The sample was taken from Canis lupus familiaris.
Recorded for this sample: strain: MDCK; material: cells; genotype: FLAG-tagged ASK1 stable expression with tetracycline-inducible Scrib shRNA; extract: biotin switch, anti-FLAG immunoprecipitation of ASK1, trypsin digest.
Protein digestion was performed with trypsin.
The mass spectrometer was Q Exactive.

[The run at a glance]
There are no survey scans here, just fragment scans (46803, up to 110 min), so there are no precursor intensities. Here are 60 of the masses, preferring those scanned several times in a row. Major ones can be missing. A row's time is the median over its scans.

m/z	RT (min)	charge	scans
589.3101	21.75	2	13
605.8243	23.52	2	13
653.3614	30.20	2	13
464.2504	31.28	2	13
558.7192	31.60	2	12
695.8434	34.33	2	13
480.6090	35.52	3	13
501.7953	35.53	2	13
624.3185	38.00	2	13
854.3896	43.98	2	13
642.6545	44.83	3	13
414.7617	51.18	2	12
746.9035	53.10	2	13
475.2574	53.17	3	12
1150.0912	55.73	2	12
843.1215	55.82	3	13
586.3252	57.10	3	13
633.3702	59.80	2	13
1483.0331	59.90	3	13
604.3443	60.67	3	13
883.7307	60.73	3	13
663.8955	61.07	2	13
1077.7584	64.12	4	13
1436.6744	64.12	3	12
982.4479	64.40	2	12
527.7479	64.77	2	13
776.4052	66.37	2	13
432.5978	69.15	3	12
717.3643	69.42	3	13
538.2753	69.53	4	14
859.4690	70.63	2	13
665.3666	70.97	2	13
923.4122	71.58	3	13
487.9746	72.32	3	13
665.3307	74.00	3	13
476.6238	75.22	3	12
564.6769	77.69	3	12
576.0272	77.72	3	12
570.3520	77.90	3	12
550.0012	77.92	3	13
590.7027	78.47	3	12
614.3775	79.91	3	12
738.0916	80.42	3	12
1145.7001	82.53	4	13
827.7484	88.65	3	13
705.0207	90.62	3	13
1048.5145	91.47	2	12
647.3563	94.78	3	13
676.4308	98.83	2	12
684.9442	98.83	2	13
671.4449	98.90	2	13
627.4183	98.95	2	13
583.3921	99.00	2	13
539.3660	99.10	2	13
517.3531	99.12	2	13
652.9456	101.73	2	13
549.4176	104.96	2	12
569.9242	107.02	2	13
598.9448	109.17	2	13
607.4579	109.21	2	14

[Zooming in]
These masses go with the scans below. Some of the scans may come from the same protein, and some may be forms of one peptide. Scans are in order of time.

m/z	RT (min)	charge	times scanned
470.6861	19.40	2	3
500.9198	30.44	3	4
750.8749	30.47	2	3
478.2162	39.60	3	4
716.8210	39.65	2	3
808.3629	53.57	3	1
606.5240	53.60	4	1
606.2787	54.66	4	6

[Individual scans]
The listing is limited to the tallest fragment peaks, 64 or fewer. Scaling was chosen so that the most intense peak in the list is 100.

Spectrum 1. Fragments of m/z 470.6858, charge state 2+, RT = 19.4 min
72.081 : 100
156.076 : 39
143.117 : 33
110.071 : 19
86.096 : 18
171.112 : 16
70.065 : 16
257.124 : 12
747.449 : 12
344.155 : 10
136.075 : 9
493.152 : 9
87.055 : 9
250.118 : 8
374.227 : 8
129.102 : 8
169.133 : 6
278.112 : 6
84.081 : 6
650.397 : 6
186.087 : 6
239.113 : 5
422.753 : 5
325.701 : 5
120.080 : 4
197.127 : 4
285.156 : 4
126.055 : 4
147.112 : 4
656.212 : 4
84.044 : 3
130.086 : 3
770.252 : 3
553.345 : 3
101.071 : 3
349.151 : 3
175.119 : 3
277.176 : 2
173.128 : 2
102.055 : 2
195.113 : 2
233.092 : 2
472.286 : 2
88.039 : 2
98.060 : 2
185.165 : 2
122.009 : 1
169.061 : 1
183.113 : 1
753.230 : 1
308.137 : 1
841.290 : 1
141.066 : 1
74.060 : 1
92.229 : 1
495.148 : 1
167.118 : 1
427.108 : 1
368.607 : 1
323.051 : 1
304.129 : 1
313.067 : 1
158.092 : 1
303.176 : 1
Best match: VANYC[+45.9877]STH
Probability correct: 0.90
Source protein: Protein phosphatase 1B (PPM1B, A0A8C0N3R5)
Annotated peaks:
m/z 156.076: y1
m/z 257.124: y2
m/z 344.155: y3
m/z 493.152: y4
m/z 656.212: y5
m/z 770.252: y6
m/z 841.290: y7
m/z 171.112: b2
m/z 285.156: b3
m/z 239.113: y2-H2O
m/z 753.230: y6-NH3
m/z 143.117: a2
m/z 158.092: AN-CO internal
m/z 186.087: AN internal
m/z 250.118: NY-CO internal
m/z 278.112: NY internal
m/z 313.067: YC[+45.9877] internal
m/z 349.151: ANY internal
m/z 427.108: NYC[+45.9877] internal
m/z 72.081: imm V
m/z 74.060: imm T
m/z 87.055: imm N
m/z 110.071: imm H
m/z 136.075: imm Y

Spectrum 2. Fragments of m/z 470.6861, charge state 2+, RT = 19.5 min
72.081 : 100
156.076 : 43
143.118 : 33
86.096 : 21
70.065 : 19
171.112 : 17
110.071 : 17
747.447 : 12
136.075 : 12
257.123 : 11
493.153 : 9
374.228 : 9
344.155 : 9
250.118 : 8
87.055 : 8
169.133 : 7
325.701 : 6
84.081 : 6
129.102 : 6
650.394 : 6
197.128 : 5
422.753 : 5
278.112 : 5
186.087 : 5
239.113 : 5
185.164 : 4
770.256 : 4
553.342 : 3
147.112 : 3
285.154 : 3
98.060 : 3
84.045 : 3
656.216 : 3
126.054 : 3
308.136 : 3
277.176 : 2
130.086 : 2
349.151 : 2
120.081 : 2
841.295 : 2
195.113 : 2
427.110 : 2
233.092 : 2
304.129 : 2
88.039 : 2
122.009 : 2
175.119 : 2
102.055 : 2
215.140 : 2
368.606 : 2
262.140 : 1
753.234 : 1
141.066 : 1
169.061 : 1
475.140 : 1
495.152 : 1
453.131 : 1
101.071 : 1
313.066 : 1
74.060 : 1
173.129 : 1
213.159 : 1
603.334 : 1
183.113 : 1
Same precursor as scan 1 and at about the same time. Recurring here: that scan's b3, y1, y2, y3, y4, y5, y6 and y7.
Best match: VANYC[+45.9877]STH
Probability correct: 0.90
Source protein: Protein phosphatase 1B (PPM1B, A0A8C0N3R5)
Annotated peaks:
m/z 156.076: y1
m/z 257.123: y2
m/z 344.155: y3
m/z 493.153: y4
m/z 656.216: y5
m/z 770.256: y6
m/z 841.295: y7
m/z 171.112: b2
m/z 285.154: b3
m/z 239.113: y2-H2O
m/z 475.140: y4-H2O
m/z 753.234: y6-NH3
m/z 143.118: a2
m/z 186.087: AN internal
m/z 250.118: NY-CO internal
m/z 278.112: NY internal
m/z 313.066: YC[+45.9877] internal
m/z 349.151: ANY internal
m/z 427.110: NYC[+45.9877] internal
m/z 72.081: imm V
m/z 74.060: imm T
m/z 87.055: imm N
m/z 110.071: imm H
m/z 136.075: imm Y

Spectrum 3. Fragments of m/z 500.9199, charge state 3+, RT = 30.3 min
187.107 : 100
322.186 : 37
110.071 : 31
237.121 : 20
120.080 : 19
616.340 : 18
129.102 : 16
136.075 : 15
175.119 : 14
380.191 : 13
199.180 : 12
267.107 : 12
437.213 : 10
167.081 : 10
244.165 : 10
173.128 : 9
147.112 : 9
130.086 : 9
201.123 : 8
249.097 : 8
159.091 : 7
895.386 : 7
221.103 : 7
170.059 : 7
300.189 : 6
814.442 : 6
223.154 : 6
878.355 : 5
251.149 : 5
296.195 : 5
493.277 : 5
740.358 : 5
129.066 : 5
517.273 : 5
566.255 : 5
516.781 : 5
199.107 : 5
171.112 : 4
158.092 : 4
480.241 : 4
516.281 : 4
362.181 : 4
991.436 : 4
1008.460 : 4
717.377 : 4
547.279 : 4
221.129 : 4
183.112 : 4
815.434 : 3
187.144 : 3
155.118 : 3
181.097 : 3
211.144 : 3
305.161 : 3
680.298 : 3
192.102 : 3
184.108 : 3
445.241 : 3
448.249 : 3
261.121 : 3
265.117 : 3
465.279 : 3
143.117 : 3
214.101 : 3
Best match: LLEHITNNEDFR
Probability correct: 0.99
Source protein: Protein phosphatase 1B (PPM1B, A0A8C0N3R5)
Annotated peaks:
m/z 175.119: y1
m/z 322.186: y2
m/z 437.213: y3
m/z 566.255: y4
m/z 680.298: y5
m/z 895.386: y7
m/z 493.277: b4
m/z 158.092: y1-NH3
m/z 305.161: y2-NH3
m/z 878.355: y7-NH3
m/z 991.436: y8-NH3
m/z 199.180: a2
m/z 465.279: a4
m/z 362.181: LEH-H2O internal
m/z 380.191: LEH internal
m/z 110.071: imm H
m/z 120.080: imm F

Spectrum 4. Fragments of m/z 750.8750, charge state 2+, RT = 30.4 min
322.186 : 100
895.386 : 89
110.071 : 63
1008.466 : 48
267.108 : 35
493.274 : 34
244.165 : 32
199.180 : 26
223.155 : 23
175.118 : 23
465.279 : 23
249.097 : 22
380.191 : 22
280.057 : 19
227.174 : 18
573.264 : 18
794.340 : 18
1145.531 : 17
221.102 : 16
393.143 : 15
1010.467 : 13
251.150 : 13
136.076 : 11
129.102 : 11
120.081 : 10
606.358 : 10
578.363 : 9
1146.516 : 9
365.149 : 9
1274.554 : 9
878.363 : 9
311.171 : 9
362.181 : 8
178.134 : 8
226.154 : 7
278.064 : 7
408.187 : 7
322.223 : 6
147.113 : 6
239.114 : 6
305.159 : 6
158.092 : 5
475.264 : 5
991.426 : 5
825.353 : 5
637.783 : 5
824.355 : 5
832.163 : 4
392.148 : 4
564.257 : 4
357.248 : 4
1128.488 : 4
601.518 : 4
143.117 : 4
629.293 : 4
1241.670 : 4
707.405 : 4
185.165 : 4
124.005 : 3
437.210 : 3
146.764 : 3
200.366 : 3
Same neutral mass as scan 3, at another charge and at about the same time. The peaks in common include scan 3's b4, y1, y2, y3 and y7.
Best match: LLEHITNNEDFR
Probability correct: 0.99
Source protein: Protein phosphatase 1B (PPM1B, A0A8C0N3R5)
Annotated peaks:
m/z 175.118: y1
m/z 322.186: y2
m/z 437.210: y3
m/z 794.340: y6
m/z 895.386: y7
m/z 1008.466: y8
m/z 1145.531: y9
m/z 573.264: y9²⁺
m/z 637.783: y10²⁺
m/z 227.174: b2
m/z 493.274: b4
m/z 606.358: b5
m/z 707.405: b6
m/z 158.092: y1-NH3
m/z 305.159: y2-NH3
m/z 878.363: y7-NH3
m/z 564.257: y9-H2O²⁺
m/z 475.264: b4-H2O
m/z 199.180: a2
m/z 465.279: a4
m/z 578.363: a5
m/z 223.155: HI-CO internal
m/z 239.114: EH-CO internal
m/z 249.097: EH-H2O internal
m/z 251.150: HI internal
m/z 267.108: EH internal
m/z 362.181: LEH-H2O internal
m/z 380.191: LEH internal
m/z 110.071: imm H
m/z 120.081: imm F

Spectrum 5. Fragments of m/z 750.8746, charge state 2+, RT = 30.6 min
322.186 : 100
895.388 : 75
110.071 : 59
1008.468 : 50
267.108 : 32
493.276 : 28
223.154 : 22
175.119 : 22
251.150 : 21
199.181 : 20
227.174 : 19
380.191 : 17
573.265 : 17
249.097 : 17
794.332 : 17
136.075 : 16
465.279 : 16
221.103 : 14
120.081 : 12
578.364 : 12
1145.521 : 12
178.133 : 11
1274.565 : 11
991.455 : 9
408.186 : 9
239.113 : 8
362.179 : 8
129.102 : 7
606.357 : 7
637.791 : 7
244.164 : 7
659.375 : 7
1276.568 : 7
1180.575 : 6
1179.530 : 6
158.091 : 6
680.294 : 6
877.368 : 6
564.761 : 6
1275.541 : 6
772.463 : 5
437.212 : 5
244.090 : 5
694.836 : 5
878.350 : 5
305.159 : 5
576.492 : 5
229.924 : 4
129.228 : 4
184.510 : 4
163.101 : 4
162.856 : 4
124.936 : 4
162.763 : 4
Same precursor as scan 4 and at about the same time. Shared peaks include that scan's y2, y3, y6, y7, y8, y9, y9²⁺ and y10²⁺.
Best match: LLEHITNNEDFR
Probability correct: 0.99
Source protein: Protein phosphatase 1B (PPM1B, A0A8C0N3R5)
Annotated peaks:
m/z 175.119: y1
m/z 322.186: y2
m/z 437.212: y3
m/z 680.294: y5
m/z 794.332: y6
m/z 895.388: y7
m/z 1008.468: y8
m/z 1145.521: y9
m/z 573.265: y9²⁺
m/z 1274.565: y10
m/z 637.791: y10²⁺
m/z 227.174: b2
m/z 493.276: b4
m/z 606.357: b5
m/z 158.091: y1-NH3
m/z 305.159: y2-NH3
m/z 877.368: y7-H2O
m/z 878.350: y7-NH3
m/z 991.455: y8-NH3
m/z 564.761: y9-NH3²⁺
m/z 199.181: a2
m/z 465.279: a4
m/z 578.364: a5
m/z 223.154: HI-CO internal
m/z 239.113: EH-CO internal
m/z 244.090: NE internal
m/z 249.097: EH-H2O internal
m/z 251.150: HI internal
m/z 267.108: EH internal
m/z 362.179: LEH-H2O internal
m/z 380.191: LEH internal
m/z 110.071: imm H
m/z 120.081: imm F

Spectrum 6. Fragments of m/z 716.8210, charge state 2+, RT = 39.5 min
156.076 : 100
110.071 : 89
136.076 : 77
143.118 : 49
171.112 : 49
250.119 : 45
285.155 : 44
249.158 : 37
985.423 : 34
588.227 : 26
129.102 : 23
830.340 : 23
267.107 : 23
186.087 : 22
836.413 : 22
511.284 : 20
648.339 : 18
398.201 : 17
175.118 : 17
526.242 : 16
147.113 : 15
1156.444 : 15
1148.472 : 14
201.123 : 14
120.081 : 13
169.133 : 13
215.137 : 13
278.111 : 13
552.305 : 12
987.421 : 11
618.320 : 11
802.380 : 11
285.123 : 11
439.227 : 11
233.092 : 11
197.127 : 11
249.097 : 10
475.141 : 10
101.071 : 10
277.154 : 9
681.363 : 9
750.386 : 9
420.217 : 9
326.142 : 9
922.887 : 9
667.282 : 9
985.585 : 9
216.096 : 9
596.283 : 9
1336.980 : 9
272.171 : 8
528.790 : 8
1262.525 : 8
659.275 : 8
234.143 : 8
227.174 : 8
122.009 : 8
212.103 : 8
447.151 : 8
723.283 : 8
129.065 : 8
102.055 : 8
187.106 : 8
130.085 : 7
Compared with scan 2, this peptide measures about 492.27 Da heavier. Shared peaks include scan 2's b2, b3 and y1. Shifted by that mass: that scan's y3 to 836.413 (y7 here), y4 to 985.423 (y8 here), y5 to 1148.472 (y9 here), y6 to 1262.525 (y10 here).
Best match: VANYC[+45.9877]STHLLEH
Probability correct: 0.90
Source protein: Protein phosphatase 1B (PPM1B, A0A8C0N3R5)
Annotated peaks:
m/z 156.076: y1
m/z 285.123: y2
m/z 398.201: y3
m/z 511.284: y4
m/z 648.339: y5
m/z 836.413: y7
m/z 985.423: y8
m/z 1148.472: y9
m/z 1262.525: y10
m/z 667.282: y11²⁺
m/z 171.112: b2
m/z 285.155: b3
m/z 267.107: y2-H2O
m/z 143.118: a2
m/z 186.087: AN internal
m/z 227.174: LL internal
m/z 250.119: NY-CO internal
m/z 278.111: NY internal
m/z 326.142: STH internal
m/z 439.227: STHL internal
m/z 475.141: C[+45.9877]STH internal
m/z 102.055: imm E
m/z 110.071: imm H
m/z 136.076: imm Y

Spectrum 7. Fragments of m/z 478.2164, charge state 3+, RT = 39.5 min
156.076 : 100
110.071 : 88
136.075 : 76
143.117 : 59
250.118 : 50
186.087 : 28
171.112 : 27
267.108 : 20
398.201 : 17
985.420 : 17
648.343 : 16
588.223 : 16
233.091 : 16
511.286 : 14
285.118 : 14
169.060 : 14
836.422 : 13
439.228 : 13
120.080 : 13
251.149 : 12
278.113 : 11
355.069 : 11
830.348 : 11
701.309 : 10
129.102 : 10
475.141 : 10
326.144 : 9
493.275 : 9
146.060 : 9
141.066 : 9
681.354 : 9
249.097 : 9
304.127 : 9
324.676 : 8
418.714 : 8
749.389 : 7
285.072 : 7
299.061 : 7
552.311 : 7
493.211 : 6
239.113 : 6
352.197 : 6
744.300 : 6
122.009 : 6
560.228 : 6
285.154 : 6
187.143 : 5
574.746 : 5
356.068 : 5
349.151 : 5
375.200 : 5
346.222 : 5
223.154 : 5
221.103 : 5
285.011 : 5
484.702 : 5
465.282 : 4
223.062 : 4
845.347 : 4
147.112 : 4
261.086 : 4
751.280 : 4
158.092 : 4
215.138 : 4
Same neutral mass as scan 6, at another charge and at about the same time. Recurring here: that scan's b3, y1, y2, y3, y4, y5, y7 and y8.
Best match: VANYC[+45.9877]STHLLEH
Probability correct: 0.90
Source protein: Protein phosphatase 1B (PPM1B, A0A8C0N3R5)
Annotated peaks:
m/z 156.076: y1
m/z 285.118: y2
m/z 398.201: y3
m/z 511.286: y4
m/z 648.343: y5
m/z 324.676: y5²⁺
m/z 749.389: y6
m/z 375.200: y6²⁺
m/z 836.422: y7
m/z 418.714: y7²⁺
m/z 985.420: y8
m/z 493.211: y8²⁺
m/z 574.746: y9²⁺
m/z 171.112: b2
m/z 285.154: b3
m/z 267.108: y2-H2O
m/z 493.275: y4-H2O
m/z 143.117: a2
m/z 158.092: AN-CO internal
m/z 186.087: AN internal
m/z 221.103: TH-H2O internal
m/z 223.154: HL-CO internal
m/z 239.113: TH internal
m/z 250.118: NY-CO internal
m/z 251.149: HL internal
m/z 278.113: NY internal
m/z 326.144: STH internal
m/z 349.151: ANY internal
m/z 352.197: THL internal
m/z 439.228: STHL internal
m/z 465.282: THLL internal
m/z 475.141: C[+45.9877]STH internal
m/z 110.071: imm H
m/z 136.075: imm Y

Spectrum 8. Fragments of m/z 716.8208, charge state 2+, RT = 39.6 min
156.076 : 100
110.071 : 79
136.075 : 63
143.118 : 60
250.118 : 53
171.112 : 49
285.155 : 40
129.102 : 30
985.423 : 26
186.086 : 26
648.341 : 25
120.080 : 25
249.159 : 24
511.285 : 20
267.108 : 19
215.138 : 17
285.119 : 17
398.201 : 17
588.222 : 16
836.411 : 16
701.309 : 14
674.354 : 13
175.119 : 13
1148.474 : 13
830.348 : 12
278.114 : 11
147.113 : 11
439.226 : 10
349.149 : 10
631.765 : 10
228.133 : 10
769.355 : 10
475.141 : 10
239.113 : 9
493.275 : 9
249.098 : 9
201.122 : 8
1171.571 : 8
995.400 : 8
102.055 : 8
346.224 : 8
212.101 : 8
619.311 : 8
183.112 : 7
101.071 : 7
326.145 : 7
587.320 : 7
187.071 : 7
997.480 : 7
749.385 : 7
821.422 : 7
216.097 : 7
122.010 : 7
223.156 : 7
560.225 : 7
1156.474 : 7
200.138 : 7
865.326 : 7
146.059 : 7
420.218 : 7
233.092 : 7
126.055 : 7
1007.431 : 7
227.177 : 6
Same neutral mass as scan 7, in a different charge state and at about the same time. Recurring here: that scan's y1, y2, y3, y4, y5, y6, y7 and y8.
Best match: VANYC[+45.9877]STHLLEH
Probability correct: 0.90
Source protein: Protein phosphatase 1B (PPM1B, A0A8C0N3R5)
Annotated peaks:
m/z 156.076: y1
m/z 285.119: y2
m/z 398.201: y3
m/z 511.285: y4
m/z 648.341: y5
m/z 749.385: y6
m/z 836.411: y7
m/z 985.423: y8
m/z 1148.474: y9
m/z 631.765: y10²⁺
m/z 171.112: b2
m/z 285.155: b3
m/z 267.108: y2-H2O
m/z 493.275: y4-H2O
m/z 143.118: a2
m/z 186.086: AN internal
m/z 227.177: LL internal
m/z 239.113: TH internal
m/z 250.118: NY-CO internal
m/z 278.114: NY internal
m/z 326.145: STH internal
m/z 349.149: ANY internal
m/z 439.226: STHL internal
m/z 475.141: C[+45.9877]STH internal
m/z 102.055: imm E
m/z 110.071: imm H
m/z 136.075: imm Y

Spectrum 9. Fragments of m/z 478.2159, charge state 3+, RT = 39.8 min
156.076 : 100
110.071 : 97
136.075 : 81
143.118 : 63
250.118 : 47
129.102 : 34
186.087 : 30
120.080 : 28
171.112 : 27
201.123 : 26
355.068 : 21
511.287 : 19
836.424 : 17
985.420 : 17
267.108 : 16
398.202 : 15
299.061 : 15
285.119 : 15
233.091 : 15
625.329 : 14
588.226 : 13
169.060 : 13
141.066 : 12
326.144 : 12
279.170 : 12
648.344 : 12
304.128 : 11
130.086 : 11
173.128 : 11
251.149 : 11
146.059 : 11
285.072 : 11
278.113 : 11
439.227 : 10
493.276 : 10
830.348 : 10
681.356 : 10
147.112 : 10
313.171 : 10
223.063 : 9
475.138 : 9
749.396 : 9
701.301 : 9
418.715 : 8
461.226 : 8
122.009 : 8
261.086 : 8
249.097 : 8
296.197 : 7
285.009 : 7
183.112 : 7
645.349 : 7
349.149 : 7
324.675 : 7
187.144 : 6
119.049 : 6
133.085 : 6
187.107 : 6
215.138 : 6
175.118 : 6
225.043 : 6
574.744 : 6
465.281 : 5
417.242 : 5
The same neutral mass as scan 8, at another charge and at about the same time. Recurring here: that scan's y1, y2, y3, y4, y5, y6, y7 and y8.
Best match: VANYC[+45.9877]STHLLEH
Probability correct: 0.90
Source protein: Protein phosphatase 1B (PPM1B, A0A8C0N3R5)
Annotated peaks:
m/z 156.076: y1
m/z 285.119: y2
m/z 398.202: y3
m/z 511.287: y4
m/z 648.344: y5
m/z 324.675: y5²⁺
m/z 749.396: y6
m/z 836.424: y7
m/z 418.715: y7²⁺
m/z 985.420: y8
m/z 574.744: y9²⁺
m/z 171.112: b2
m/z 267.108: y2-H2O
m/z 493.276: y4-H2O
m/z 143.118: a2
m/z 186.087: AN internal
m/z 250.118: NY-CO internal
m/z 251.149: HL internal
m/z 278.113: NY internal
m/z 326.144: STH internal
m/z 349.149: ANY internal
m/z 439.227: STHL internal
m/z 465.281: THLL internal
m/z 475.138: C[+45.9877]STH internal
m/z 110.071: imm H
m/z 136.075: imm Y

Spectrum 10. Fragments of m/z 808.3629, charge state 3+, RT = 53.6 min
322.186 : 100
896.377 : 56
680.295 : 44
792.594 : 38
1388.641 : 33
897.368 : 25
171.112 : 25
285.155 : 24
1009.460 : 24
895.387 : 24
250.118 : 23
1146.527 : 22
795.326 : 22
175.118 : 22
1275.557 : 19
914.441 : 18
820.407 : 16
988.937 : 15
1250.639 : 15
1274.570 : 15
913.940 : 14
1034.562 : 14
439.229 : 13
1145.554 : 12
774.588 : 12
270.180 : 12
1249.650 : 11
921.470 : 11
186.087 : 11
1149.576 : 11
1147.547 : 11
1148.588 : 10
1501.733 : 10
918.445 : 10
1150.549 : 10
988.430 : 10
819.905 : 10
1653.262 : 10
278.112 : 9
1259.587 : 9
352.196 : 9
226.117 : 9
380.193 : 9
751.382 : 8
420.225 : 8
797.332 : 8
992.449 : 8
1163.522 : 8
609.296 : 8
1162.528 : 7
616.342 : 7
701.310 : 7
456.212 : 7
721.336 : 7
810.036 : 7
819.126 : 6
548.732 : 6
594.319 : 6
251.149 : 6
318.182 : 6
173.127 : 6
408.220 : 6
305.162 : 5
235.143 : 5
Compared with scan 6, the neutral mass is about 990.44 Da heavier. Recurring here: scan 6's b2 and b3. Shifted by that mass, divided by the ion's charge: scan 6's y1 to 1146.527 (y9 here), y2 to 1275.557 (y10 here), y3 to 1388.641 (y11 here), y4 to 1501.733 (y12 here), y11²⁺ to 1162.528 (y19²⁺ here).
Best match: VANYC[+45.9877]STHLLEHITN[+0.9840]NEDFR
Probability correct: 0.85
Source protein: Protein phosphatase 1B (PPM1B, A0A8C0N3R5)
Annotated peaks:
m/z 175.118: y1
m/z 322.186: y2
m/z 680.295: y5
m/z 795.326: y6
m/z 896.377: y7
m/z 1009.460: y8
m/z 1146.527: y9
m/z 1275.557: y10
m/z 1388.641: y11
m/z 1501.733: y12
m/z 751.382: y12²⁺
m/z 819.905: y13²⁺
m/z 913.940: y15²⁺
m/z 988.430: y16²⁺
m/z 1162.528: y19²⁺
m/z 171.112: b2
m/z 285.155: b3
m/z 305.162: y2-NH3
m/z 992.449: y8-NH3
m/z 186.087: AN internal
m/z 250.118: NY-CO internal
m/z 251.149: HL internal
m/z 278.112: NY internal
m/z 352.196: THL internal
m/z 380.193: LEH internal
m/z 439.229: STHL internal
m/z 820.407: y13²⁺ isotope
m/z 914.441: y15²⁺ isotope
m/z 988.937: y16²⁺ isotope

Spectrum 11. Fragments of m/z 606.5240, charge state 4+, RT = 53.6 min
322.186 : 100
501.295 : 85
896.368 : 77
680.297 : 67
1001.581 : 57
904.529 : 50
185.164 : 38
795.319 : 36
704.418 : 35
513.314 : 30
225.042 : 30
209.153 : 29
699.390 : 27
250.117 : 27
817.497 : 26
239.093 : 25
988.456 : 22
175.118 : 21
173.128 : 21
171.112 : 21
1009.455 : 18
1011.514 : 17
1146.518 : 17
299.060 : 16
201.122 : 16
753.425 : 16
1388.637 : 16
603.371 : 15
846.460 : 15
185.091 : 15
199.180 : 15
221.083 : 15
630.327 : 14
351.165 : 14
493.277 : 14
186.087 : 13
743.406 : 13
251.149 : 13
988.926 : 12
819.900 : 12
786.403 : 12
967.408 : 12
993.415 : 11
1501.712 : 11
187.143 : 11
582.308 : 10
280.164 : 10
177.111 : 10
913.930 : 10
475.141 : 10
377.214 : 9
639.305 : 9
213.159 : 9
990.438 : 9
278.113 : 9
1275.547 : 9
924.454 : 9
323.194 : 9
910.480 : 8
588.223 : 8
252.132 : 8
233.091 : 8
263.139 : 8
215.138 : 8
Same neutral mass as scan 10, at another charge and at about the same time. Recurring here: scan 10's y7, y8, y9, y10, y11, y12, y13²⁺ and y15²⁺.
Best match: VANYC[+45.9877]STHLLEHITN[+0.9840]NEDFR
Probability correct: 0.90
Source protein: Protein phosphatase 1B (PPM1B, A0A8C0N3R5)
Annotated peaks:
m/z 175.118: y1
m/z 322.186: y2
m/z 680.297: y5
m/z 795.319: y6
m/z 896.368: y7
m/z 1009.455: y8
m/z 1146.518: y9
m/z 1275.547: y10
m/z 1388.637: y11
m/z 1501.712: y12
m/z 819.900: y13²⁺
m/z 913.930: y15²⁺
m/z 171.112: b2
m/z 475.141: C[+45.9877]STH internal
m/z 493.277: HLLE internal

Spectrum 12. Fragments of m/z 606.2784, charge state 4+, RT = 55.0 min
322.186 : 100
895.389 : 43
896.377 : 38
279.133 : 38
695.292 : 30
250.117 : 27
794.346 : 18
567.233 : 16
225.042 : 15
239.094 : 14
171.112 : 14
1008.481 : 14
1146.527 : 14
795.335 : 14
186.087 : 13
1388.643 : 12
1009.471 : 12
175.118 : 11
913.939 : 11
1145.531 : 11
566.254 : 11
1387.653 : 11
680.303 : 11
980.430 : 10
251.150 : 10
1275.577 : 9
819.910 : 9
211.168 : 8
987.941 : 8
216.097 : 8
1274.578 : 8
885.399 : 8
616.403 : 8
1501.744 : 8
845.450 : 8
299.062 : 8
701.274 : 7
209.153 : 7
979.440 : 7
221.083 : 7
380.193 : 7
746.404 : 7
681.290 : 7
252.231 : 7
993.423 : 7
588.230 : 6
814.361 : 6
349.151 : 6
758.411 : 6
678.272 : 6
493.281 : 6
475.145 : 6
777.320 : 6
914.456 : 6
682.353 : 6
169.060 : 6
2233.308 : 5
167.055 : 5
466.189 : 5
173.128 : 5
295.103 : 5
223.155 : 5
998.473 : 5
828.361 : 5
Relative to scan 10, this peptide measures about 0.98 Da lighter. The peaks in common include that scan's b2, y1, y2 and y5. Moved by the same mass: scan 10's y6 to 794.346, y7 to 895.389, y8 to 1008.481, y9 to 1145.531, y10 to 1274.578.
Best match: VANYC[+45.9877]STHLLEHITNNEDFR
Probability correct: 0.90
Source protein: Protein phosphatase 1B (PPM1B, A0A8C0N3R5)
Annotated peaks:
m/z 175.118: y1
m/z 322.186: y2
m/z 566.254: y4
m/z 680.303: y5
m/z 794.346: y6
m/z 895.389: y7
m/z 1008.481: y8
m/z 1145.531: y9
m/z 1274.578: y10
m/z 1387.653: y11
m/z 987.941: y16²⁺
m/z 171.112: b2
m/z 777.320: y6-NH3
m/z 979.440: y16-NH3²⁺
m/z 349.151: ANY internal
m/z 380.193: LEH internal
m/z 475.145: C[+45.9877]STH internal
m/z 1146.527: y9 isotope
m/z 1275.577: y10 isotope

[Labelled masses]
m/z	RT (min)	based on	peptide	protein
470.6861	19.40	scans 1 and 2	VANYC[+45.9877]STH	PPM1B
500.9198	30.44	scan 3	LLEHITNNEDFR	PPM1B
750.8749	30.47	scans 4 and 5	LLEHITNNEDFR	PPM1B
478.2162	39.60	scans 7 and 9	VANYC[+45.9877]STHLLEH	PPM1B
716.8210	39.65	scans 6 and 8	VANYC[+45.9877]STHLLEH	PPM1B
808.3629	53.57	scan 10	VANYC[+45.9877]STHLLEHITN[+0.9840]NEDFR	PPM1B
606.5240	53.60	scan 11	VANYC[+45.9877]STHLLEHITN[+0.9840]NEDFR	PPM1B
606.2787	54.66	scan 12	VANYC[+45.9877]STHLLEHITNNEDFR	PPM1B

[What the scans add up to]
- Scans 1, 2, 3, 4, 5, 6, 7, 8, 9, 10, 11 and 12: 4 peptides of Protein phosphatase 1B (PPM1B, A0A8C0N3R5). These scans cover residues 67-86 of its 479 residues.